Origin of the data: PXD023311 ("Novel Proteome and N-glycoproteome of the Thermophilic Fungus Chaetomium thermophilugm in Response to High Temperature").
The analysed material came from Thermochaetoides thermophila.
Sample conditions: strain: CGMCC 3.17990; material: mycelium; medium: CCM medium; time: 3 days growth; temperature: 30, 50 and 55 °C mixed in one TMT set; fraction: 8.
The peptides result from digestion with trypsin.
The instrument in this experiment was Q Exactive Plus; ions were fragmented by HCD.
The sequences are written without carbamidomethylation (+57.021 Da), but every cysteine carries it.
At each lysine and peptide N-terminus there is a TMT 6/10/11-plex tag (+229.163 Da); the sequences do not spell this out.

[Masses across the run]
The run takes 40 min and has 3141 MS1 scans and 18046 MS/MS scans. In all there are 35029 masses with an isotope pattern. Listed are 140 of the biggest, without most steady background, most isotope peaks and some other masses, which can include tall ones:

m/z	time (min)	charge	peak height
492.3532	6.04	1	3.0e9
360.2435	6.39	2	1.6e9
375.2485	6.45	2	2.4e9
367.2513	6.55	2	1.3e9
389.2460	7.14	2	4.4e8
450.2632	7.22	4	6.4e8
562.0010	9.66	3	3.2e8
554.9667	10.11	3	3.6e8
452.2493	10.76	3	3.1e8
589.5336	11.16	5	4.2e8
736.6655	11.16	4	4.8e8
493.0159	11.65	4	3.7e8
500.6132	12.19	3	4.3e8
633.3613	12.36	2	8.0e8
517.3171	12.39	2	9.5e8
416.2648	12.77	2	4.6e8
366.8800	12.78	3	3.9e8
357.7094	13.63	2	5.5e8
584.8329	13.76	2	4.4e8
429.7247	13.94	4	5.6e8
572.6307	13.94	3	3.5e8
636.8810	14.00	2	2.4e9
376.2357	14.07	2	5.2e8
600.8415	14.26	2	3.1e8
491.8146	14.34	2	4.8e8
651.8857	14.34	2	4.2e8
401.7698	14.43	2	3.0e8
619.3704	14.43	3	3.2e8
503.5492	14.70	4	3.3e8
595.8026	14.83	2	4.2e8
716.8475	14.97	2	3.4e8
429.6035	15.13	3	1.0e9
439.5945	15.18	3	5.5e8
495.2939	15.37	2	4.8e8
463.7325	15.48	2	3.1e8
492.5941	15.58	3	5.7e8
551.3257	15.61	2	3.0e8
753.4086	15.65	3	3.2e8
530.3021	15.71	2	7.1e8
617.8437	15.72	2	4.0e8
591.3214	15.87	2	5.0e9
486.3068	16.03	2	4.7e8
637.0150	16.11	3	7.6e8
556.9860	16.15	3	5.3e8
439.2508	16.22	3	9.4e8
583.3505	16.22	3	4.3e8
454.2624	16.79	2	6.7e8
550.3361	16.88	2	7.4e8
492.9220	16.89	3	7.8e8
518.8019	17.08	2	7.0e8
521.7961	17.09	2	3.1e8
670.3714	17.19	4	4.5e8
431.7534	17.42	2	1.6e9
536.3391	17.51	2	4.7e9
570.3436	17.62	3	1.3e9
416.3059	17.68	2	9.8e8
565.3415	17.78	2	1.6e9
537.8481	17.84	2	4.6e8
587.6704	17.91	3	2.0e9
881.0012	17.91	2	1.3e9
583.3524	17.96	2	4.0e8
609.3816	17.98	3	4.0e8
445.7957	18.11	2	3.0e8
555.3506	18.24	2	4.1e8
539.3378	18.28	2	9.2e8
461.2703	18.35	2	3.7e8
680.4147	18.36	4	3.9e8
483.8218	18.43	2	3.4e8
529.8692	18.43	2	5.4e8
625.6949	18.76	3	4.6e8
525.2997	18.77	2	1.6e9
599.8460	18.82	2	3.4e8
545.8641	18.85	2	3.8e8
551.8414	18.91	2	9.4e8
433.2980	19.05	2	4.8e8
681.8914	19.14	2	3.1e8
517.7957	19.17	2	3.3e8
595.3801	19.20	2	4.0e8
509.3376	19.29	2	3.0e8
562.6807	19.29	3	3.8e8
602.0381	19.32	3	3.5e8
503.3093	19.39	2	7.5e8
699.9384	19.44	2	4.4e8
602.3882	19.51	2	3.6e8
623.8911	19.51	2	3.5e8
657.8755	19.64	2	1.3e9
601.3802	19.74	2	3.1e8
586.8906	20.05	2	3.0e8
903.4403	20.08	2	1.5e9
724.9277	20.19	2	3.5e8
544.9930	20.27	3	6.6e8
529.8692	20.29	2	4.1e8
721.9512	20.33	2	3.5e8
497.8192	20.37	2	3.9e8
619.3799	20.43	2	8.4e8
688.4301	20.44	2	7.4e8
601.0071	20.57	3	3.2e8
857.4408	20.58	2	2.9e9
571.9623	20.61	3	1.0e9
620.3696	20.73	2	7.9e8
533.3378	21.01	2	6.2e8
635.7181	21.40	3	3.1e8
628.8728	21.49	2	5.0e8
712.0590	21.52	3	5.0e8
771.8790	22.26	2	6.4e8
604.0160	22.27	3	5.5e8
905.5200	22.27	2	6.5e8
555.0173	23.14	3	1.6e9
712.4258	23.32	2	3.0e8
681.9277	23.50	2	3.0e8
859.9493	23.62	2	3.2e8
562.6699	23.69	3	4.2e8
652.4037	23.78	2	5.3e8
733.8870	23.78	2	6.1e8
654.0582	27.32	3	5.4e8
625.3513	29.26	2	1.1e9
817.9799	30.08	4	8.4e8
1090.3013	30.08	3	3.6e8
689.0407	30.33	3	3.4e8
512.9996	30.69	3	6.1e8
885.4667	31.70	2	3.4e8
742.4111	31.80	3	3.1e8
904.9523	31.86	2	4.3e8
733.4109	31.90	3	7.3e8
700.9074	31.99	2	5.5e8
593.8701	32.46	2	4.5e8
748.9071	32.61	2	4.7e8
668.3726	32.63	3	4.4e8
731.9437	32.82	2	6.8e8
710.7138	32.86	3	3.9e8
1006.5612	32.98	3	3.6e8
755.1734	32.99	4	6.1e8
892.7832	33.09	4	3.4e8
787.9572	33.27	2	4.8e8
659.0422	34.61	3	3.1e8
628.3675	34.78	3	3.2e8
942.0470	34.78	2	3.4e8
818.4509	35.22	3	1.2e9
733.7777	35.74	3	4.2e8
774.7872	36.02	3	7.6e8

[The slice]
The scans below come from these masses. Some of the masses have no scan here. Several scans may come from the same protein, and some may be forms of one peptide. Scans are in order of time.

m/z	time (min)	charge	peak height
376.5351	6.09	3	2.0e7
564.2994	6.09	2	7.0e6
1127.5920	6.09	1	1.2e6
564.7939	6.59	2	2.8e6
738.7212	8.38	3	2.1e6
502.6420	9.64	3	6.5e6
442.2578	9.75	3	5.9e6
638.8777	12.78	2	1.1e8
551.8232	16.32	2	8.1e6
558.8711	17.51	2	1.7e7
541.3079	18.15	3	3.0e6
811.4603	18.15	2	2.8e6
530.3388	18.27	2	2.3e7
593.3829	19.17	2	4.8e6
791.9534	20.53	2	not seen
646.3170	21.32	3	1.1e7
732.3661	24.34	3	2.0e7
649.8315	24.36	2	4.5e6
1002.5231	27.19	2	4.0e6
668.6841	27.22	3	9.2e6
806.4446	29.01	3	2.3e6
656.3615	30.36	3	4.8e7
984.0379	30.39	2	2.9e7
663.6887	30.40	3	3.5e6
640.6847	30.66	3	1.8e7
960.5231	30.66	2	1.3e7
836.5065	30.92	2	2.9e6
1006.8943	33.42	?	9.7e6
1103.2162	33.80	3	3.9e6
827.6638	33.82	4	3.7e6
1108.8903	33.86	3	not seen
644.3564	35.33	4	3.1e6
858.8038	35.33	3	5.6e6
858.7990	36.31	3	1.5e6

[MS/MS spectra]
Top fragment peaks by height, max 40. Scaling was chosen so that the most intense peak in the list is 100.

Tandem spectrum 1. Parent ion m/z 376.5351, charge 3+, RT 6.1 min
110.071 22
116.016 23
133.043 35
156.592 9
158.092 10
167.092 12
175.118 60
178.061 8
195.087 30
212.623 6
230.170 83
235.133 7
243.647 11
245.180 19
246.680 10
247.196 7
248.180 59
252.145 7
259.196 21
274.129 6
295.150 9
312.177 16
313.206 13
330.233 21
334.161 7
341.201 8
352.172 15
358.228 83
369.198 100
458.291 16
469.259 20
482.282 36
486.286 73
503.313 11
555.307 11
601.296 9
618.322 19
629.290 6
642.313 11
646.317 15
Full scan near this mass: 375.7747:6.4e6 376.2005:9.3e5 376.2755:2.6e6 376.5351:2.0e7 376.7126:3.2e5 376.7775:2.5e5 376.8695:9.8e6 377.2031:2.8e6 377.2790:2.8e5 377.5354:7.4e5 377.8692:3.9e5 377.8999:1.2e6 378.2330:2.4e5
Interpreted peaks: y1+ (175.118), y2+ (312.177), y2++ (156.592), y3+ (369.198), y4+ (482.282), y5+ (642.313), b1+ (358.228), b2+ (486.286), b3+ (646.317), y1-NH3+ (158.092), y2-NH3+ (295.150), y3-NH3+ (352.172), b2-NH3+ (469.259), b3-NH3+ (629.290), a1+ (330.233), a2+ (458.291), a3+ (618.322), int GH-CO (167.092), int GH (195.087), imm(H) (110.071), imm(C(cam)) (133.043), intact tag (230.170)
Match: QQCLGHR, very high, 99%
Source protein: Proteasome subunit alpha type (CTHT_0028210, G0S7I0, Chaetomium thermophilum)

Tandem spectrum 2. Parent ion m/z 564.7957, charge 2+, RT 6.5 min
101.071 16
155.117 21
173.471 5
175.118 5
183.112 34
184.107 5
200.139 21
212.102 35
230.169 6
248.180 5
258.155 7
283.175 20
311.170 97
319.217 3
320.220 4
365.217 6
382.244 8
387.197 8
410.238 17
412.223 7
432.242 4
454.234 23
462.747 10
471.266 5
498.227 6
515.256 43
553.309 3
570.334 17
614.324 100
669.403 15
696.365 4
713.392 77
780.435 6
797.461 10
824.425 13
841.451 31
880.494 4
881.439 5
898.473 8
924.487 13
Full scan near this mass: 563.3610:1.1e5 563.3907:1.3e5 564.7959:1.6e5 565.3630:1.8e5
Interpreted peaks: no ion series assigned
Match: not identified

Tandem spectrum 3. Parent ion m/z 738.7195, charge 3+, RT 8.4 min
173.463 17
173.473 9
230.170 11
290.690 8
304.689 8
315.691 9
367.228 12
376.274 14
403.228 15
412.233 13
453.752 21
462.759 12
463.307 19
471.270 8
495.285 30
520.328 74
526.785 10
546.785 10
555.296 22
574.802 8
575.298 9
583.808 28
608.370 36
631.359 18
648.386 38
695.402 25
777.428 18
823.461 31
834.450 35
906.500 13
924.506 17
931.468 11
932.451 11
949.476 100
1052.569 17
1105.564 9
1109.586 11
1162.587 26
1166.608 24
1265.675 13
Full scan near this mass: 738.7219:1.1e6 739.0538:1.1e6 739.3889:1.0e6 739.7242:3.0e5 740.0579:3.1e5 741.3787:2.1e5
Interpreted peaks: y1+ (376.274), y2+ (463.307), y3+ (520.328), y4+ (648.386), y5+ (777.428), y6+ (834.450), y7+ (949.476), y9+ (1105.564), y10+ (1162.587), b1+ (367.228), b2+ (495.285), b3+ (608.370), b3++ (304.689), b4+ (695.402), b5+ (823.461), b5++ (412.233), b6+ (924.506), b6++ (462.759), b7+ (1052.569), b7++ (526.785), b8+ (1109.586), b8++ (555.296), b9+ (1166.608), b9++ (583.808), b10+ (1265.675), y4-NH3+ (631.359), y4-H2O++ (315.691), y7-H2O+ (931.468), y7-NH3+ (932.451), b5-H2O++ (403.228), b6-H2O+ (906.500), b6-H2O++ (453.752), b8-NH3++ (546.785), b9-H2O++ (574.802), b9-NH3++ (575.298), intact tag (230.170)
Match: HQISQTQGGVN[Deamidated]GEQGSK, very high, 99%
Source protein: Uncharacterized protein (CTHT_0046680, G0S9Q0, Chaetomium thermophilum)

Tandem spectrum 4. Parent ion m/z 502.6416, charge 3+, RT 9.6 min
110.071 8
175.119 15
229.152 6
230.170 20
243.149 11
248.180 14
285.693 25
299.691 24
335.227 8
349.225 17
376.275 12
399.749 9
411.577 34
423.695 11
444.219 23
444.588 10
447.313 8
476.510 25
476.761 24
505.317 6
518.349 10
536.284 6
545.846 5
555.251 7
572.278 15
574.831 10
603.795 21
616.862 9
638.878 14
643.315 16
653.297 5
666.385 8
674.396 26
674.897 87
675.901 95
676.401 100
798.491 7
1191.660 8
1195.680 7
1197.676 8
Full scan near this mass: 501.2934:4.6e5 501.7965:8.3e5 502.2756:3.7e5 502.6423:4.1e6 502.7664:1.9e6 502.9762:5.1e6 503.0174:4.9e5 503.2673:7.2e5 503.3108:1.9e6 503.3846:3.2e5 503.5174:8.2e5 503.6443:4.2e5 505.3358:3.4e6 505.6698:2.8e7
Interpreted peaks: y1+ (376.275), y2+ (505.317), y5++ (545.846), intact tag (230.170)
Match: GEKVEEK, moderate, 65%
Source protein: glycine--tRNA ligase (CTHT_0023340, G0S4S3, Chaetomium thermophilum), if the peptide is right

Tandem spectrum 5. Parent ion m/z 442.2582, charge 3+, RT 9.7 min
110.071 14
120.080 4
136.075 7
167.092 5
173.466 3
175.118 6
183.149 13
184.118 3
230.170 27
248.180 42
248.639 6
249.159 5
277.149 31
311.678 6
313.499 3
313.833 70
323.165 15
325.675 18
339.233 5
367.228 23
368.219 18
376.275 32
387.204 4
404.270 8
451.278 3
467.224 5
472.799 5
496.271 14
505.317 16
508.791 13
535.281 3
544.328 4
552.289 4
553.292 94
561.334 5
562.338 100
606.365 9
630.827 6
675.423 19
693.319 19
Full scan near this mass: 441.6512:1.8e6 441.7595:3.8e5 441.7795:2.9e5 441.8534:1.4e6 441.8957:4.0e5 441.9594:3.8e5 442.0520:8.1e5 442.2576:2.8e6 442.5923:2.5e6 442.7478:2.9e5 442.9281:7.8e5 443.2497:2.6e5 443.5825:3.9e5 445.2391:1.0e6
Interpreted peaks: y1+ (376.275), y2+ (505.317), y3+ (562.338), y4+ (675.423), b1+ (367.228), b1++ (184.118), b2+ (496.271), b2++ (248.639), b3+ (553.292), b3++ (277.149), b4++ (325.675), y3-H2O+ (544.328), b3-H2O+ (535.281), a1+ (339.233), imm(H) (110.071), intact tag (230.170)
Match: HEGPIGEK, very high, 99%
Source protein: Importin N-terminal domain-containing protein (CTHT_0058700, G0SCX4, Chaetomium thermophilum)

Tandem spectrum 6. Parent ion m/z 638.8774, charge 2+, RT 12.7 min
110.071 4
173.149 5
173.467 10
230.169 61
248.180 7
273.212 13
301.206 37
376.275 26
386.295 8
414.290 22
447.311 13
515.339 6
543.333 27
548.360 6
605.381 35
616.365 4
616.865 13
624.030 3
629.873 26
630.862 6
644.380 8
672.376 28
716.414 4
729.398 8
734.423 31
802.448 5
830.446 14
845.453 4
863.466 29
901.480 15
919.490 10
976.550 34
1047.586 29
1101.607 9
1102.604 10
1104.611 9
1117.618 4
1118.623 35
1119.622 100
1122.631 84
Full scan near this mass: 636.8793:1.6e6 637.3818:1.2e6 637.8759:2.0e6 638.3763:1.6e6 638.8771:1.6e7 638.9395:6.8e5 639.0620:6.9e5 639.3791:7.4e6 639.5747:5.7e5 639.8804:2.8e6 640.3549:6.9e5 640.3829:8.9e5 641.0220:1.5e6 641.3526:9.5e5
Interpreted peaks: y1+ (376.275), y2+ (447.311), y3+ (548.360), y4+ (605.381), y5+ (734.423), y6+ (863.466), y7+ (976.550), b1+ (301.206), b2+ (414.290), b3+ (543.333), b4+ (672.376), b5+ (729.398), b6+ (830.446), b7+ (901.480), y5-H2O+ (716.414), y6-H2O+ (845.453), a1+ (273.212), a2+ (386.295), a3+ (515.339), a4+ (644.380), a6+ (802.448), p-H2O++ (629.873), intact tag (230.169)
Match: ALEEGTAK, very high, 99%
Source protein: Saccharopine dehydrogenase [NAD(+), L-lysine-forming] (CTHT_0060440, G0SF14, Chaetomium thermophilum)

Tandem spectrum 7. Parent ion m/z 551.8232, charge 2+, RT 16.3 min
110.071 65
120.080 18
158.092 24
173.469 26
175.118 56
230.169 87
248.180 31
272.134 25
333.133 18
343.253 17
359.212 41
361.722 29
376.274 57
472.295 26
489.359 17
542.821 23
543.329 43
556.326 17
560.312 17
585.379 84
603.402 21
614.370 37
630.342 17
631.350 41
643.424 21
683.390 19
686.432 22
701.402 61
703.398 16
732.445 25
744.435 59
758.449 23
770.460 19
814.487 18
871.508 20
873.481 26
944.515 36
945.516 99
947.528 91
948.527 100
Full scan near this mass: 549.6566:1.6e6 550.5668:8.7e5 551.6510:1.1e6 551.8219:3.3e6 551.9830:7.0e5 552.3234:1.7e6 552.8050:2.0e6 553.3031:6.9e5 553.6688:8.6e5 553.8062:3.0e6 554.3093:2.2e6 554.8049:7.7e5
Interpreted peaks: y1+ (175.118), y6+ (560.312), y7+ (631.350), y8+ (744.435), b1+ (359.212), b2+ (472.295), b3+ (543.329), b4+ (614.370), b5+ (701.402), b6+ (814.487), b7+ (871.508), y1-NH3+ (158.092), y3-NH3+ (272.134), b5-H2O+ (683.390), p-H2O++ (542.821), intact tag (230.169)
Match: ELAASLGGR, very high, 99%
Source protein: DENN domain-containing protein (CTHT_0008730, G0S048, Chaetomium thermophilum)

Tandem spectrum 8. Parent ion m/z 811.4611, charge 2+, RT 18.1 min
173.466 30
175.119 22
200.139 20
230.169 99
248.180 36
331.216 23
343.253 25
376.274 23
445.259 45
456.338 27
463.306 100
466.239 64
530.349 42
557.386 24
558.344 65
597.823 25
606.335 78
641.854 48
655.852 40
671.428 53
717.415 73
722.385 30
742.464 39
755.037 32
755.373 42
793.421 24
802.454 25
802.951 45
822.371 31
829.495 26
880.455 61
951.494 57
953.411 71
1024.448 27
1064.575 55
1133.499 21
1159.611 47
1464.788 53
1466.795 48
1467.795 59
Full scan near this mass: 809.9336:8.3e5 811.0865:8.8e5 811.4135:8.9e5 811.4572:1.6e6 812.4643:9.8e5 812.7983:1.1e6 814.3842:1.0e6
Interpreted peaks: y1+ (376.274), y2+ (463.306), y5+ (722.385), y6+ (793.421), y7+ (880.455), y8+ (951.494), y9+ (1064.575), b1+ (331.216), b2+ (445.259), b3+ (558.344), b4+ (671.428), b5+ (742.464), b6+ (829.495), b10+ (1159.611), a3+ (530.349), p-H2O++ (802.454), p-NH3++ (802.951), intact tag (230.169)
Match: TNILASAGSDSK, very high, 99%
Source protein: U3 small nucleolar RNA-associated protein 13 C-terminal domain-containing protein (CTHT_0065530, G0SG95, Chaetomium thermophilum)

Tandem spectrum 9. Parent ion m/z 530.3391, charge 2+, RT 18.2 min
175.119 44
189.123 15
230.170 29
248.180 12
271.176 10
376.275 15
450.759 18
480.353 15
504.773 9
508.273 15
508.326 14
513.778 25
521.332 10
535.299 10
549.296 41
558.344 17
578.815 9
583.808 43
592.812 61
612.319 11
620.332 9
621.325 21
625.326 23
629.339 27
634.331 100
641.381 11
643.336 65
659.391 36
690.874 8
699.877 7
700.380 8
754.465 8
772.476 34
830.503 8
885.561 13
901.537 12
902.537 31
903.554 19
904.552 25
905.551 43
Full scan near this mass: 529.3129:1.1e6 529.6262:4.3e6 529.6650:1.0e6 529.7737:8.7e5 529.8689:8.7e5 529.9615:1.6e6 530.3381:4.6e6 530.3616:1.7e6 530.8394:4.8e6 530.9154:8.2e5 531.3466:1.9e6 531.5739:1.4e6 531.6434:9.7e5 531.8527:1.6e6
Interpreted peaks: y1+ (175.119), b4+ (558.344), b5+ (659.391), b6+ (772.476), b7+ (885.561), y2-NH3+ (271.176), b5-H2O+ (641.381), b6-H2O+ (754.465), p-H2O++ (521.332), intact tag (230.170)
Match: GTAVTLLR, very high, 98%
Source protein: Carrier protein (Ymc1)-like protein (CTHT_0016270, G0S278, Chaetomium thermophilum)

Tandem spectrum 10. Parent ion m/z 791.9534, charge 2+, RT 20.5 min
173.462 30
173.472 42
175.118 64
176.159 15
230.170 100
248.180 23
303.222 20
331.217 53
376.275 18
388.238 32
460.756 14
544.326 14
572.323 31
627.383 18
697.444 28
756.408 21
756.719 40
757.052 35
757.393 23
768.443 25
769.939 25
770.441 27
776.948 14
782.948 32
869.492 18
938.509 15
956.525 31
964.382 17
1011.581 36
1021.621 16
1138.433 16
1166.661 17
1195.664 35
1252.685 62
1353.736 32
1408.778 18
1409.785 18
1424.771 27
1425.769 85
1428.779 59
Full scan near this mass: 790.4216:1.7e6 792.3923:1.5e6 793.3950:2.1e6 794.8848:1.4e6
Interpreted peaks: y1+ (175.118), y5+ (627.383), y9+ (1011.581), y11+ (1195.664), y12+ (1252.685), b1+ (331.217), b2+ (388.238), b4+ (572.323), b6+ (768.443), b7+ (869.492), b8+ (956.525), b10+ (1166.661), b12+ (1408.778), b8-H2O+ (938.509), a1+ (303.222), a4+ (544.326), p-H2O++ (782.948), intact tag (230.170), b12+ M+1 (1409.785)
Match: TGPSPVTSPLLER, very high, 99%
Source protein: Uncharacterized protein (CTHT_0046680, G0S9Q0, Chaetomium thermophilum)

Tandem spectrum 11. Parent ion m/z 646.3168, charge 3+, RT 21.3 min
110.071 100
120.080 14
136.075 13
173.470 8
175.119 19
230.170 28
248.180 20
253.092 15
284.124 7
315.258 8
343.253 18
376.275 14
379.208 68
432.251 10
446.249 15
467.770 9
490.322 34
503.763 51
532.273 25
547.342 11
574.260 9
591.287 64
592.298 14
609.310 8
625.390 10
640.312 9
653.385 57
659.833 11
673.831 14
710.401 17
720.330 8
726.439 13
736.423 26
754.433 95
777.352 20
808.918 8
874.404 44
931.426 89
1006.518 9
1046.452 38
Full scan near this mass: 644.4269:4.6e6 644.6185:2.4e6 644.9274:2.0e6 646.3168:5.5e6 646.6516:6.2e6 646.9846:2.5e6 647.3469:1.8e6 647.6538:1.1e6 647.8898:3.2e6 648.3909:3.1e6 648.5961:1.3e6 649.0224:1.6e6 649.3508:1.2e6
Interpreted peaks: no ion series assigned
Match: no confident match

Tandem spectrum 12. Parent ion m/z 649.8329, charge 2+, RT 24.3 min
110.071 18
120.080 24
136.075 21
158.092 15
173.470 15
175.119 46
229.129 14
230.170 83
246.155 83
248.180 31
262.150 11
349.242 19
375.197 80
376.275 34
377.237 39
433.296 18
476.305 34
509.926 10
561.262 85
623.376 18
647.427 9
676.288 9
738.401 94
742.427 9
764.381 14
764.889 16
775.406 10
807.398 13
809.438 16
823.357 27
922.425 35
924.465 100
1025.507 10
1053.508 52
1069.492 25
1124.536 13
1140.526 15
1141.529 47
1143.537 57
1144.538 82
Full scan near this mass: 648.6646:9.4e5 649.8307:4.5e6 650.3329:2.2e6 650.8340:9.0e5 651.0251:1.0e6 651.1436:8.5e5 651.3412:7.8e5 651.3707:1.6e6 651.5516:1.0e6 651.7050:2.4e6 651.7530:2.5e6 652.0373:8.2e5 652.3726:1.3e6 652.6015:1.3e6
Interpreted peaks: y1+ (175.119), y2+ (246.155), y3+ (375.197), y5+ (561.262), y6+ (676.288), y7+ (823.357), y8+ (922.425), b1+ (377.237), b2+ (476.305), b3+ (623.376), b4+ (738.401), b5+ (809.438), b6+ (924.465), b7+ (1053.508), b8+ (1124.536), y1-NH3+ (158.092), y2-NH3+ (229.129), a1+ (349.242), a7+ (1025.507), imm(F) (120.080), intact tag (230.170)
Match: FVFDADEAR, very high, 99%
Source protein: RNA polymerase II holoenzyme cyclin-like subunit (CTHT_0036030, G0S738, Chaetomium thermophilum)

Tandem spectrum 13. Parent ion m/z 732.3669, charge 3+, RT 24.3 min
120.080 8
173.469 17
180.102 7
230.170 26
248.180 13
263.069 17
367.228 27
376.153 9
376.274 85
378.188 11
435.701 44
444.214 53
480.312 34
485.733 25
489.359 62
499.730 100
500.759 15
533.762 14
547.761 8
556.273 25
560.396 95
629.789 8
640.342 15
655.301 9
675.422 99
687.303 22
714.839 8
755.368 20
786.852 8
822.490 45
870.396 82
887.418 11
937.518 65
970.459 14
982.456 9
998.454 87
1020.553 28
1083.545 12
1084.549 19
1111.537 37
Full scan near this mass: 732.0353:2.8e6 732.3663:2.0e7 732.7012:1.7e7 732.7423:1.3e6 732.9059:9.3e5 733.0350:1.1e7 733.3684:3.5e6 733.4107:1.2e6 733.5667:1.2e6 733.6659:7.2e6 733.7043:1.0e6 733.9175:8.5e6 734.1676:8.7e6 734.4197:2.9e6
Interpreted peaks: y1+ (376.274), y2+ (489.359), y3+ (560.396), y4+ (675.422), y5+ (822.490), y6+ (937.518), y7+ (1084.549), b1+ (367.228), b2+ (480.312), b3+ (640.342), b4+ (755.368), b4++ (378.188), b5+ (870.396), b5++ (435.701), b6+ (998.454), b6++ (499.730), b7+ (1111.537), b7++ (556.273), b8++ (629.789), b9++ (687.303), y7-CH4SO+ (1020.553), b7-NH3++ (547.761), a6+ (970.459), a7+ (1083.545), int M[Oxidation]D (263.069), int LM[Oxidation]D (376.153), imm(F) (120.080), intact tag (230.170)
Match: HICDDQLM[Oxidation]DFDALK, very high, 99%
Source protein: NADH dehydrogenase [ubiquinone] flavoprotein 1, mitochondrial (CTHT_0040970, G0SA46, Chaetomium thermophilum)

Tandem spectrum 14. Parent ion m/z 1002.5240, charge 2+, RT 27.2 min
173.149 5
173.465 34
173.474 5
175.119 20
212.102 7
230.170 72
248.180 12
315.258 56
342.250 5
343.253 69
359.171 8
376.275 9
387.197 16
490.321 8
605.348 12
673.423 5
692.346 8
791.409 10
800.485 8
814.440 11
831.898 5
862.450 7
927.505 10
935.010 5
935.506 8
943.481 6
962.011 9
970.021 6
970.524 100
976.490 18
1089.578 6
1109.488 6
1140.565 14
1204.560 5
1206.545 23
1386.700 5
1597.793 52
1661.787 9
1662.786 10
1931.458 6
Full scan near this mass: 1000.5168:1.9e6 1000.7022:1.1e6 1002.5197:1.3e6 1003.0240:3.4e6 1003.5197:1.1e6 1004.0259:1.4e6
Interpreted peaks: y1+ (175.119), y3+ (387.197), y7+ (814.440), y8+ (943.481), y10+ (1204.560), y14+ (1661.787), b1+ (343.253), b5+ (800.485), y10-CH4SO+ (1140.565), y12-CH4SO+ (1386.700), y14-CH4SO+ (1597.793), a1+ (315.258), p-CH4SO++ (970.524), int PNF (359.171), intact tag (230.170), y14+ M+1 (1662.786)
Match: IPNFVNM[Oxidation]ESLQVPDR, high, 90%
Source protein: Saccharopine dehydrogenase [NAD(+), L-lysine-forming] (CTHT_0060440, G0SF14, Chaetomium thermophilum)

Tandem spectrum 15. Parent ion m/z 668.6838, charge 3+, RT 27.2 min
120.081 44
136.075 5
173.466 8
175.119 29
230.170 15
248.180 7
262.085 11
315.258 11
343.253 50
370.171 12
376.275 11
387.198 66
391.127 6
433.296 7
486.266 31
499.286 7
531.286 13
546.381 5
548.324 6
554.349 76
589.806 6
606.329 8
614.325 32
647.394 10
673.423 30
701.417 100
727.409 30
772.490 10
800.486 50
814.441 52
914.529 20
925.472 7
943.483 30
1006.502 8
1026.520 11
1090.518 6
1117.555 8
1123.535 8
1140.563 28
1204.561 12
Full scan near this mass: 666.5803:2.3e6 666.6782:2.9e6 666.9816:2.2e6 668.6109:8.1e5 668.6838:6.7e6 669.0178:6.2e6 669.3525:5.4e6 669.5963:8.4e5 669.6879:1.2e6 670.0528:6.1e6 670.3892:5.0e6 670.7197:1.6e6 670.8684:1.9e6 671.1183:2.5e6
The same neutral mass as scan 14, at another charge and at about the same time. Shared peaks include scan 14's b1+, b5+, y1+, y3+, y7+, y8+ and y10+.
Interpreted peaks: y1+ (175.119), y3+ (387.198), y4+ (486.266), y5+ (614.325), y6+ (727.409), y7+ (814.441), y8+ (943.483), y9+ (1090.518), y10+ (1204.561), b1+ (343.253), b3+ (554.349), b4+ (701.417), b5+ (800.486), b6+ (914.529), y3-NH3+ (370.171), y8-H2O+ (925.472), y9-CH4SO+ (1026.520), y10-CH4SO+ (1140.563), a1+ (315.258), a4+ (673.423), a5+ (772.490), int NM[Oxidation] (262.085), int NM[Oxidation]E (391.127), imm(F) (120.081), intact tag (230.170)
Match: IPNFVNM[Oxidation]ESLQVPDR, very high, 99%
Source protein: Saccharopine dehydrogenase [NAD(+), L-lysine-forming] (CTHT_0060440, G0SF14, Chaetomium thermophilum)

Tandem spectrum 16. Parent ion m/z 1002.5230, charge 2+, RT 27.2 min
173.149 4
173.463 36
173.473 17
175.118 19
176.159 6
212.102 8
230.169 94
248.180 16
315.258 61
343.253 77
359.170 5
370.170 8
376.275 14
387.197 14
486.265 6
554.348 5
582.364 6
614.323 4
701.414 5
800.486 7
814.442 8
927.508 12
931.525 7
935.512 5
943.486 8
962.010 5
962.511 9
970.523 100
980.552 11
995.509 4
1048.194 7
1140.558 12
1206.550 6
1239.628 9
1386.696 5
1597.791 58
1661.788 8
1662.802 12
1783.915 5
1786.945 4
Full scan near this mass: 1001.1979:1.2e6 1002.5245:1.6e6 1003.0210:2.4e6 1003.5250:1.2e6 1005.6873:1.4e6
Same neutral mass as scan 15, in a different charge state and at about the same time. The peaks in common include scan 15's b4+, b5+, y1+, y3+, y4+, y5+, y7+ and y8+.
Interpreted peaks: y1+ (175.118), y3+ (387.197), y4+ (486.265), y5+ (614.323), y7+ (814.442), y8+ (943.486), y14+ (1661.788), b1+ (343.253), b3+ (554.348), b4+ (701.414), b5+ (800.486), y3-NH3+ (370.170), y10-CH4SO+ (1140.558), y11-CH4SO+ (1239.628), y12-CH4SO+ (1386.696), y14-CH4SO+ (1597.791), a1+ (315.258), p-CH4SO++ (970.523), int PNF (359.170), intact tag (230.169), y14+ M+1 (1662.802)
Match: IPNFVNM[Oxidation]ESLQVPDR, very high, 99%
Source protein: Saccharopine dehydrogenase [NAD(+), L-lysine-forming] (CTHT_0060440, G0SF14, Chaetomium thermophilum)

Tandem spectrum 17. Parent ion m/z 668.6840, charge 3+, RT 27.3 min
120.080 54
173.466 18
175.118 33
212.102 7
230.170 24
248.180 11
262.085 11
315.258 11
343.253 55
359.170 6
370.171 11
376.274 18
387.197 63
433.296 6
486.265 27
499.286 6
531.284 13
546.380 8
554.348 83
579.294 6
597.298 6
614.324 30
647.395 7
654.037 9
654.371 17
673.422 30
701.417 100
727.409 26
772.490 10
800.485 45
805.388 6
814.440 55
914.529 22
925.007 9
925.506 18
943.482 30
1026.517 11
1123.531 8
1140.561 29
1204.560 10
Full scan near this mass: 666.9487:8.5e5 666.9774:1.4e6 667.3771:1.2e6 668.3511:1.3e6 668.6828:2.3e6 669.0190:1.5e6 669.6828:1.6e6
Same precursor as scan 15 and at about the same time. Shared peaks include scan 15's y1+, y3+, y4+, y5+, y6+, y7+, y8+ and y10+.
Interpreted peaks: y1+ (175.118), y3+ (387.197), y4+ (486.265), y5+ (614.324), y6+ (727.409), y7+ (814.440), y8+ (943.482), y10+ (1204.560), b1+ (343.253), b3+ (554.348), b4+ (701.417), b5+ (800.485), b6+ (914.529), y3-NH3+ (370.171), y5-NH3+ (597.298), y9-CH4SO+ (1026.517), y10-CH4SO+ (1140.561), a1+ (315.258), a4+ (673.422), a5+ (772.490), int PN (212.102), int NM[Oxidation] (262.085), int PNF (359.170), imm(F) (120.080), intact tag (230.170)
Match: IPNFVNM[Oxidation]ESLQVPDR, very high, 99%
Source protein: Saccharopine dehydrogenase [NAD(+), L-lysine-forming] (CTHT_0060440, G0SF14, Chaetomium thermophilum)

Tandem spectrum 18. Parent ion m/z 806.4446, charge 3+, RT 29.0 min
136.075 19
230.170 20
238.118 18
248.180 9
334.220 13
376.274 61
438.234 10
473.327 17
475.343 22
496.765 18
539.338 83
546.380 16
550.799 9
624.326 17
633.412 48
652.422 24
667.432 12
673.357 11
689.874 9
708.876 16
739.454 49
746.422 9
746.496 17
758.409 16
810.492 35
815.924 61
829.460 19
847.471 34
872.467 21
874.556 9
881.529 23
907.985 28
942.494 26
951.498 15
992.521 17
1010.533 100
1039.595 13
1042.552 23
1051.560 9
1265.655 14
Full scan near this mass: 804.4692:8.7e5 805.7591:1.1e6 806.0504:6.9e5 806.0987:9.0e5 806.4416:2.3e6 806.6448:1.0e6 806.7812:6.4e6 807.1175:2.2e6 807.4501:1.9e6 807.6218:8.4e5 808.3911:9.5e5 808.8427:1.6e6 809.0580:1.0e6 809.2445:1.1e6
Interpreted peaks: y1+ (376.274), y2+ (539.338), y3+ (652.422), y4+ (739.454), y5+ (810.492), y6+ (881.529), y8+ (1039.595), b5+ (746.422), b6+ (847.471), b7+ (1010.533), b10+ (1265.655), b6-H2O+ (829.460), b7-H2O+ (992.521), imm(Y) (136.075), intact tag (230.170)
Match: LQTSSTYPSALSAAASIYK, very high, 99%
Source protein: Carrier protein (Ymc1)-like protein (CTHT_0016270, G0S278, Chaetomium thermophilum)

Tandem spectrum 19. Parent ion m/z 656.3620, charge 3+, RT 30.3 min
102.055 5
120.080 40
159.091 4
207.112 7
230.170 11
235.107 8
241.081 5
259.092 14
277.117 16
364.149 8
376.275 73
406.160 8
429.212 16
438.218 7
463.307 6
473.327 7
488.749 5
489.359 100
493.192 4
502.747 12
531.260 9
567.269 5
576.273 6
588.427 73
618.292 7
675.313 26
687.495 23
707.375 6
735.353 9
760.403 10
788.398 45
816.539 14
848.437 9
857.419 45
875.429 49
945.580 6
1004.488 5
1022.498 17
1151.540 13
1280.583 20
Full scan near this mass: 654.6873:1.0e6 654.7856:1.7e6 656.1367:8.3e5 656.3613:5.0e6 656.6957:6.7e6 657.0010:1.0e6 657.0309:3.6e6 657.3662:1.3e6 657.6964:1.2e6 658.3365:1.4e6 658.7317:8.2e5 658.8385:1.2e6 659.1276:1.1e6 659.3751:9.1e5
Interpreted peaks: y1+ (376.275), y2+ (489.359), y3+ (588.427), y4+ (687.495), y5+ (816.539), y6+ (945.580), b3+ (531.260), b4+ (618.292), b5+ (675.313), b6+ (788.398), b7+ (875.429), b8+ (1022.498), b9+ (1151.540), b10+ (1280.583), b7-H2O+ (857.419), b8-H2O+ (1004.488), a6+ (760.403), int SF-CO (207.112), int SF (235.107), int EE-H2O (241.081), int EE (259.092), int FE (277.117), int SFE (364.149), int FEE (406.160), int SFEE (493.192), imm(E) (102.055), imm(F) (120.080), intact tag (230.170)
Match: GEDSGLSFEEVVLK, very high, 99%
Source protein: Threonine synthase (CTHT_0002020, G0RZ80, Chaetomium thermophilum)

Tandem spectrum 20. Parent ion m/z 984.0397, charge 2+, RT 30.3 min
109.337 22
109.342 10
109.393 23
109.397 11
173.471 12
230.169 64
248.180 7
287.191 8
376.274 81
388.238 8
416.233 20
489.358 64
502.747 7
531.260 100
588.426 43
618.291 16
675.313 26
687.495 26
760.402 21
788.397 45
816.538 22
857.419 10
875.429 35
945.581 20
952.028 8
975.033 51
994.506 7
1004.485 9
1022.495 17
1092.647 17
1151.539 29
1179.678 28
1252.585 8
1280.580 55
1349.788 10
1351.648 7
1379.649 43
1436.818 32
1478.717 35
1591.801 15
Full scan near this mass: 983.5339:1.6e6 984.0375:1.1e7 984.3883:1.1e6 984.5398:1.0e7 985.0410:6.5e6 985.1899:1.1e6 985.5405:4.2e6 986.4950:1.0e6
The same neutral mass as scan 19, at another charge and at about the same time. Recurring here: that scan's b9+, b10+, y1+, y2+, y3+, y4+, y5+ and y6+.
Interpreted peaks: y1+ (376.274), y2+ (489.358), y3+ (588.426), y4+ (687.495), y5+ (816.538), y6+ (945.581), y7+ (1092.647), y8+ (1179.678), y10+ (1349.788), y11+ (1436.818), b1+ (287.191), b2+ (416.233), b3+ (531.260), b4+ (618.291), b5+ (675.313), b6+ (788.397), b7+ (875.429), b8+ (1022.495), b9+ (1151.539), b10+ (1280.580), b11+ (1379.649), b12+ (1478.717), b13+ (1591.801), b7-H2O+ (857.419), b8-H2O+ (1004.485), a2+ (388.238), a6+ (760.402), a8+ (994.506), a10+ (1252.585), a11+ (1351.648), p-H2O++ (975.033), intact tag (230.169)
Match: GEDSGLSFEEVVLK, very high, 99%
Source protein: Threonine synthase (CTHT_0002020, G0RZ80, Chaetomium thermophilum)

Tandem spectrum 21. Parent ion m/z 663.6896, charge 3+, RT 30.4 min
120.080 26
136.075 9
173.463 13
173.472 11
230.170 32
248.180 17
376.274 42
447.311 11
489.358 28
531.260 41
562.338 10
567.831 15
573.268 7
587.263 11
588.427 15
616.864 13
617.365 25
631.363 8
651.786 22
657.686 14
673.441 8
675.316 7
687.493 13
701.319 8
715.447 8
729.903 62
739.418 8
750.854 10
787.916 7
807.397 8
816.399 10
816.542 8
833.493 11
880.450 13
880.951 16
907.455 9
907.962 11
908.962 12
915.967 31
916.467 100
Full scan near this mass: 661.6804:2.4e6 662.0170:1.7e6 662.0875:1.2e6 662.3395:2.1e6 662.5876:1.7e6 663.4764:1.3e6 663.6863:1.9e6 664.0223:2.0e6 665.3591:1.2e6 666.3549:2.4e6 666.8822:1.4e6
Against scan 20, the neutral mass is about 21.98 Da heavier. Shared peaks include that scan's b3+, b5+, y1+, y2+, y3+, y4+ and y5+.
Interpreted peaks: y1+ (376.274), y2+ (489.358), y3+ (588.427), y4+ (687.493), y5+ (816.542), y11++ (729.903), b3+ (531.260), b5+ (675.316), p-H2O+++ (657.686), imm(F) (120.080), intact tag (230.170)
Match: GEDSGLSFEEVVLK plus a sodium ion in place of a proton (+21.982 Da), site not determined, high, 90%
Source protein: Threonine synthase (CTHT_0002020, G0RZ80, Chaetomium thermophilum)

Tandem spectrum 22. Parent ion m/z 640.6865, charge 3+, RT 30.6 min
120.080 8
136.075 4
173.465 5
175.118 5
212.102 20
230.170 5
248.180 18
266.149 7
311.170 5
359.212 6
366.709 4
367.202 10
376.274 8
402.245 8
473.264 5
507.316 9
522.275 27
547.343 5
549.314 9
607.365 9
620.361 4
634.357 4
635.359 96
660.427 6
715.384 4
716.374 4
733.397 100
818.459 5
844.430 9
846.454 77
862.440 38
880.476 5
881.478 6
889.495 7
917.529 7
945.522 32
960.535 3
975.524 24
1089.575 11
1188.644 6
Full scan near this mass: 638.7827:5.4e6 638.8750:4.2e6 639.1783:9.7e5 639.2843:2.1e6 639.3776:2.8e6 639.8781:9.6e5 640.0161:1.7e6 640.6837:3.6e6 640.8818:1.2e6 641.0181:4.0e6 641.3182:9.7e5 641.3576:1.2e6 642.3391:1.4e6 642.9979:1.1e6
Interpreted peaks: y1+ (175.118), y4+ (402.245), y5+ (549.314), y7+ (733.397), y7++ (367.202), y8+ (862.440), y9+ (975.524), y11+ (1188.644), b1+ (359.212), b2+ (522.275), b3+ (635.359), b5+ (846.454), b6+ (945.522), y7-H2O+ (715.384), y7-NH3+ (716.374), y8-H2O+ (844.430), a3+ (607.365), a5+ (818.459), a6+ (917.529), int PN (212.102), int PNV (311.170), imm(F) (120.080), imm(Y) (136.075), intact tag (230.170)
Match: EYIPNVIEPSFGIGR, very high, 99%
Source protein: glycine--tRNA ligase (CTHT_0023340, G0S4S3, Chaetomium thermophilum)

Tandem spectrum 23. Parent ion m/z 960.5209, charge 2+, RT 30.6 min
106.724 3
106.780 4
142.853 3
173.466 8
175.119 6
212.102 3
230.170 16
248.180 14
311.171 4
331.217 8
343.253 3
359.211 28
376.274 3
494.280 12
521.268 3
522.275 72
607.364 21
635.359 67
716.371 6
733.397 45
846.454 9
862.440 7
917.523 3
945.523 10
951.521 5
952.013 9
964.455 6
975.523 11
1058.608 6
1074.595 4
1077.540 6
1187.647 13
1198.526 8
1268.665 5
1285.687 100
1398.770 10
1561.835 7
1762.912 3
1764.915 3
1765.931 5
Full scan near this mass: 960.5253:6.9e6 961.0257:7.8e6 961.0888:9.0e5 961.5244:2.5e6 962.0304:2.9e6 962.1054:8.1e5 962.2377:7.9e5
The same neutral mass as scan 22, at another charge and at about the same time. The peaks in common include scan 22's b2+, b3+, b5+, b6+, y1+, y7+, y8+ and y9+.
Interpreted peaks: y1+ (175.119), y7+ (733.397), y8+ (862.440), y9+ (975.523), y10+ (1074.595), y12+ (1285.687), y13+ (1398.770), y14+ (1561.835), b1+ (359.211), b2+ (522.275), b3+ (635.359), b5+ (846.454), b6+ (945.523), b7+ (1058.608), b8+ (1187.647), y7-NH3+ (716.371), y12-NH3+ (1268.665), a1+ (331.217), a2+ (494.280), a3+ (607.364), a6+ (917.523), p-H2O++ (951.521), p-NH3++ (952.013), int PN (212.102), int PNV (311.171), intact tag (230.170)
Match: EYIPNVIEPSFGIGR, very high, 99%
Source protein: glycine--tRNA ligase (CTHT_0023340, G0S4S3, Chaetomium thermophilum)

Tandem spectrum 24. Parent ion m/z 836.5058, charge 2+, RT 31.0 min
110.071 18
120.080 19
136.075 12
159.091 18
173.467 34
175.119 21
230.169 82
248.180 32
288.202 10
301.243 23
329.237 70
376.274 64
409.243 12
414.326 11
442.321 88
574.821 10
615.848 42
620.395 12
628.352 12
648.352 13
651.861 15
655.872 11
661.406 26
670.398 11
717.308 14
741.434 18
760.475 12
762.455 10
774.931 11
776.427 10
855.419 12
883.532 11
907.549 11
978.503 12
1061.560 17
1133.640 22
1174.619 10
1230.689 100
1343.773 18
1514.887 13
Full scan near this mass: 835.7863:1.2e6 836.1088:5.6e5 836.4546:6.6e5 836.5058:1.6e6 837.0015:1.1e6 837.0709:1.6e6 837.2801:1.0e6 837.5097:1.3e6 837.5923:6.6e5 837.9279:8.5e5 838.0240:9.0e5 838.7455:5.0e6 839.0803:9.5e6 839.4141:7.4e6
Interpreted peaks: y1+ (376.274), y4+ (661.406), y5+ (760.475), y6+ (907.549), y8+ (1133.640), y9+ (1230.689), y9++ (615.848), y10+ (1343.773), b1+ (329.237), b2+ (442.321), a1+ (301.243), a2+ (414.326), imm(F) (120.080), intact tag (230.169)
Match: VLPPEFVGLDK, very high, 99%
Source protein: Threonine synthase (CTHT_0002020, G0RZ80, Chaetomium thermophilum)

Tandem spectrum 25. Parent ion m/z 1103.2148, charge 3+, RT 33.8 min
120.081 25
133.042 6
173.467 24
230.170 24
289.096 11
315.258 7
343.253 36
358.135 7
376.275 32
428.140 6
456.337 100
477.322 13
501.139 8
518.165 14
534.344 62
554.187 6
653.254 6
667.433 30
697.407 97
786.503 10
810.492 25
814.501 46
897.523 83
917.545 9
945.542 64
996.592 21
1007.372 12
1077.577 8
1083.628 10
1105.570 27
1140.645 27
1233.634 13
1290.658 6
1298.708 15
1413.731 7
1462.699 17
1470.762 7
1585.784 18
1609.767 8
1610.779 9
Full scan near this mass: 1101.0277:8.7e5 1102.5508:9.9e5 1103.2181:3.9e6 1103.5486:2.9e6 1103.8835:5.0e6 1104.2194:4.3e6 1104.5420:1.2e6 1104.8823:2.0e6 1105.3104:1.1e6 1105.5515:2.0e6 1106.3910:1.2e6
Interpreted peaks: y1+ (376.275), y2+ (477.322), y3+ (534.344), y4+ (697.407), y5+ (810.492), y6+ (897.523), y7+ (996.592), y8+ (1083.628), y9+ (1140.645), y11+ (1298.708), y12+ (1413.731), y13+ (1470.762), y14+ (1585.784), b1+ (343.253), b2+ (456.337), b4+ (667.433), b5+ (814.501), b6+ (945.542), b7+ (1105.570), b8+ (1233.634), b9+ (1290.658), b11+ (1462.699), b12+ (1609.767), a1+ (315.258), a5+ (786.503), a6+ (917.545), a7+ (1077.577), int CQ (289.096), int QGGD (358.135), imm(F) (120.081), imm(C(cam)) (133.042), intact tag (230.170), b12+ M+1 (1610.779)
Match: IIPNFMCQGGDFIN[Deamidated]GDGTGSVSIYGTK, high, 90%
Source protein: Peptidyl-prolyl cis-trans isomerase (CTHT_0058210, G0SCS0, Chaetomium thermophilum)

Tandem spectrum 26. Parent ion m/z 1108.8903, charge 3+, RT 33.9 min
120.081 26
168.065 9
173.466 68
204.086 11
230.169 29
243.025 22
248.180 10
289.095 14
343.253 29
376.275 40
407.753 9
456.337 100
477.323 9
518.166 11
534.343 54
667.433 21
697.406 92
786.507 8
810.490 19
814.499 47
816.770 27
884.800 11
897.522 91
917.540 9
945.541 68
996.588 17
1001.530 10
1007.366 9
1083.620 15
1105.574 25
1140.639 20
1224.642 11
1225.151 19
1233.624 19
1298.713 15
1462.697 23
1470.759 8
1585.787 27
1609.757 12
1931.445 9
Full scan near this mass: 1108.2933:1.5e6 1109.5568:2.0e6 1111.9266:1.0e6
Interpreted peaks: y1+ (376.275), y2+ (477.323), y3+ (534.343), y4+ (697.406), y5+ (810.490), y6+ (897.522), y7+ (996.588), y8+ (1083.620), y9+ (1140.639), y11+ (1298.713), y13+ (1470.759), y14+ (1585.787), b1+ (343.253), b2+ (456.337), b4+ (667.433), b5+ (814.499), a5+ (786.507), int CQ (289.095), imm(F) (120.081), intact tag (230.169)
Match: IIPNFM[Oxidation]CQGGDFIN[Deamidated]GDGTGSVSIYGTK at M+1, low, 45%; else IIPNFM[Oxidation]CQGGDFINGDGTGSVSIYGTK at M+2, low, 45%
The extra dalton could be deamidation or an isotope peak.
Source protein: Peptidyl-prolyl cis-trans isomerase (CTHT_0058210, G0SCS0, Chaetomium thermophilum)

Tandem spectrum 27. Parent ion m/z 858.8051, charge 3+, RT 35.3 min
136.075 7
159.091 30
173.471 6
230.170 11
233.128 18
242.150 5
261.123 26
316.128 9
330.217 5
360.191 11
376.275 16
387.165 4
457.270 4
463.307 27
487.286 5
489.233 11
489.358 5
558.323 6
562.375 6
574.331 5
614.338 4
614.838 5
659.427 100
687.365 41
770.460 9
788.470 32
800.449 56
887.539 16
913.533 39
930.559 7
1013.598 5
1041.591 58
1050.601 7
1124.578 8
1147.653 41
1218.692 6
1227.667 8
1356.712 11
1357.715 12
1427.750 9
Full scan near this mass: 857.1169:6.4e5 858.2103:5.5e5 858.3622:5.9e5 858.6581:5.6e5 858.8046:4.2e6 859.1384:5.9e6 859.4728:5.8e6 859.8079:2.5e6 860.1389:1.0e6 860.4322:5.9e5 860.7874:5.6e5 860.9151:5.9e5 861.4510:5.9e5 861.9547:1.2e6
Interpreted peaks: y1+ (376.275), y2+ (463.307), y3+ (562.375), y4+ (659.427), y4++ (330.217), y5+ (788.470), y6+ (887.539), y7+ (1050.601), y8+ (1147.653), y8++ (574.331), y9+ (1218.692), b2+ (487.286), b3+ (558.323), b4+ (687.365), b5+ (800.449), b6+ (913.533), b7+ (1041.591), b8+ (1227.667), b9+ (1356.712), b10+ (1427.750), y5-H2O+ (770.460), a7+ (1013.598), int PY-CO (233.128), int LQ (242.150), int PY (261.123), int WE (316.128), int PYV (360.191), int WAE (387.165), int PYVE (489.233), imm(Y) (136.075), imm(W) (159.091), intact tag (230.170), b9+ M+1 (1357.715)
Match: AWAEILQWEAPYVEPVSK, very high, 99%
Source protein: Putative holocytochrome-c1 synthase (CTHT_0020930_2, P9WES7, Chaetomium thermophilum)

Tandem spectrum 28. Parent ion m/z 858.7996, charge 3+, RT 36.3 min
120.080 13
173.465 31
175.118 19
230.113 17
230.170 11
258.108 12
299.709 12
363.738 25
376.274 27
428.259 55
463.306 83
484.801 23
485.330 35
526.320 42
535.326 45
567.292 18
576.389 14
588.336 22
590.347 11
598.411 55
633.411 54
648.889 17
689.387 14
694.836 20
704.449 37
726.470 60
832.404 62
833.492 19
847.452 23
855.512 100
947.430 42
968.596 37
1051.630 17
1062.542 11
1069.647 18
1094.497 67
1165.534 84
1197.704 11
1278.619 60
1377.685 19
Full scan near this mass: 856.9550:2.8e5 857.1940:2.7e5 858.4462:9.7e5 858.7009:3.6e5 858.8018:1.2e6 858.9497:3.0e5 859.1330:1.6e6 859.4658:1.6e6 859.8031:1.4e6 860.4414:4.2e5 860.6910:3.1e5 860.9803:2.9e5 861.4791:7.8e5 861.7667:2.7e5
Interpreted peaks: y1+ (175.118), y7+ (832.404), y8+ (947.430), y9+ (1094.497), y10+ (1165.534), y11+ (1278.619), y12+ (1377.685), b3+ (485.330), b4+ (598.411), b5+ (726.470), b6+ (855.512), b7+ (968.596), b8+ (1069.647), b9+ (1197.704), b8-H2O+ (1051.630), int TQ (230.113), int QE (258.108), imm(F) (120.080), intact tag (230.170)
Match: AALLQELTQVLAFDGSYVNHR, very high, 99%
Source protein: DNA-directed RNA polymerase subunit (CTHT_0058480, G0SCU7, Chaetomium thermophilum)

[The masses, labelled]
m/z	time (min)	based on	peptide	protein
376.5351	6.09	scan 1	QQCLGHR	Proteasome subunit alpha type (G0S7I0)
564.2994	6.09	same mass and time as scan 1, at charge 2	QQCLGHR	Proteasome subunit alpha type (G0S7I0)
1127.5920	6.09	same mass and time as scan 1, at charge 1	QQCLGHR	Proteasome subunit alpha type (G0S7I0)
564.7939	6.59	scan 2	not assigned	-
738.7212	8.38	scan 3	HQISQTQGGVN[Deamidated]GEQGSK	Uncharacterized protein (G0S9Q0)
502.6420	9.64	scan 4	GEKVEEK (uncertain)	glycine--tRNA ligase (G0S4S3), if the peptide is right
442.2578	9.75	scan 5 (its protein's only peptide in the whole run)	HEGPIGEK	Importin N-terminal domain-containing protein (G0SCX4) (rests on one peptide)
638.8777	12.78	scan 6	ALEEGTAK	Saccharopine dehydrogenase [NAD(+), L-lysine-forming] (G0SF14)
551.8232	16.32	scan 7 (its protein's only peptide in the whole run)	ELAASLGGR	DENN domain-containing protein (G0S048) (rests on one peptide)
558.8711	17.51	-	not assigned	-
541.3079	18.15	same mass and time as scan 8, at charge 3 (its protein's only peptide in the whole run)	TNILASAGSDSK	U3 small nucleolar RNA-associated protein 13 C-terminal domain-containing protein (G0SG95) (rests on one peptide)
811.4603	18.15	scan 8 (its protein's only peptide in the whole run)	TNILASAGSDSK	U3 small nucleolar RNA-associated protein 13 C-terminal domain-containing protein (G0SG95) (rests on one peptide)
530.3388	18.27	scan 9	GTAVTLLR	Carrier protein (Ymc1)-like protein (G0S278)
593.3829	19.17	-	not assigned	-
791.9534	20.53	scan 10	TGPSPVTSPLLER	Uncharacterized protein (G0S9Q0)
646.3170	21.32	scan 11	not assigned	-
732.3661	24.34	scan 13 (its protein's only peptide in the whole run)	HICDDQLM[Oxidation]DFDALK	NADH dehydrogenase [ubiquinone] flavoprotein 1, mitochondrial (G0SA46) (rests on one peptide)
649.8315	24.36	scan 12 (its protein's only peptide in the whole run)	FVFDADEAR	RNA polymerase II holoenzyme cyclin-like subunit (G0S738) (rests on one peptide)
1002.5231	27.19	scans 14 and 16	IPNFVNM[Oxidation]ESLQVPDR	Saccharopine dehydrogenase [NAD(+), L-lysine-forming] (G0SF14)
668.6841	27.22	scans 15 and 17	IPNFVNM[Oxidation]ESLQVPDR	Saccharopine dehydrogenase [NAD(+), L-lysine-forming] (G0SF14)
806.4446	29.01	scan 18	LQTSSTYPSALSAAASIYK	Carrier protein (Ymc1)-like protein (G0S278)
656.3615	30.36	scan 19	GEDSGLSFEEVVLK	Threonine synthase (G0RZ80)
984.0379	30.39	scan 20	GEDSGLSFEEVVLK	Threonine synthase (G0RZ80)
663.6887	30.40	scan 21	GEDSGLSFEEVVLK with a sodium ion in place of a proton (+21.982 Da); the site is not settled	Threonine synthase (G0RZ80)
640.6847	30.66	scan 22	EYIPNVIEPSFGIGR	glycine--tRNA ligase (G0S4S3)
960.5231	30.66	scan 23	EYIPNVIEPSFGIGR	glycine--tRNA ligase (G0S4S3)
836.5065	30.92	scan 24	VLPPEFVGLDK	Threonine synthase (G0RZ80)
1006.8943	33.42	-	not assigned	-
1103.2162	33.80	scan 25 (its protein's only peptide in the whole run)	IIPNFMCQGGDFIN[Deamidated]GDGTGSVSIYGTK	Peptidyl-prolyl cis-trans isomerase (G0SCS0) (rests on one peptide)
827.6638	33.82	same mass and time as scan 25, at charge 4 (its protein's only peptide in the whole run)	IIPNFMCQGGDFIN[Deamidated]GDGTGSVSIYGTK	Peptidyl-prolyl cis-trans isomerase (G0SCS0) (rests on one peptide)
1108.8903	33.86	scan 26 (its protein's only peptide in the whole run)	IIPNFM[Oxidation]CQGGDFIN[Deamidated]GDGTGSVSIYGTK at M+1 (uncertain)	Peptidyl-prolyl cis-trans isomerase (G0SCS0) (rests on one peptide)
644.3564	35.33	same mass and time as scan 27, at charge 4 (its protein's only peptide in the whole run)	AWAEILQWEAPYVEPVSK	CTHT_0020930_2 (rests on one peptide)
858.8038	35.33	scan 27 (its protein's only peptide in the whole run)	AWAEILQWEAPYVEPVSK	CTHT_0020930_2 (rests on one peptide)
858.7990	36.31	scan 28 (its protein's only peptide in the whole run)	AALLQELTQVLAFDGSYVNHR	DNA-directed RNA polymerase subunit (G0SCU7) (rests on one peptide)

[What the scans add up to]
- Scans 3 and 10: 2 peptides of Uncharacterized protein (CTHT_0046680, G0S9Q0, Chaetomium thermophilum). These scans cover residues 790-806 and 883-895 of its 1008 residues.
- Scans 6, 14, 15, 16 and 17: 2 peptides of Saccharopine dehydrogenase [NAD(+), L-lysine-forming] (CTHT_0060440, G0SF14, Chaetomium thermophilum). These scans cover residues 180-187 and 273-287 of its 392 residues.
- Scans 9 and 18: 2 peptides of Carrier protein (Ymc1)-like protein (CTHT_0016270, G0S278, Chaetomium thermophilum). These scans cover residues 42-60 and 173-180 of its 300 residues.
- Scans 19, 20, 21 and 24: 2 peptides of Threonine synthase (CTHT_0002020, G0RZ80, Chaetomium thermophilum). These scans cover residues 28-41 and 497-507 of its 541 residues.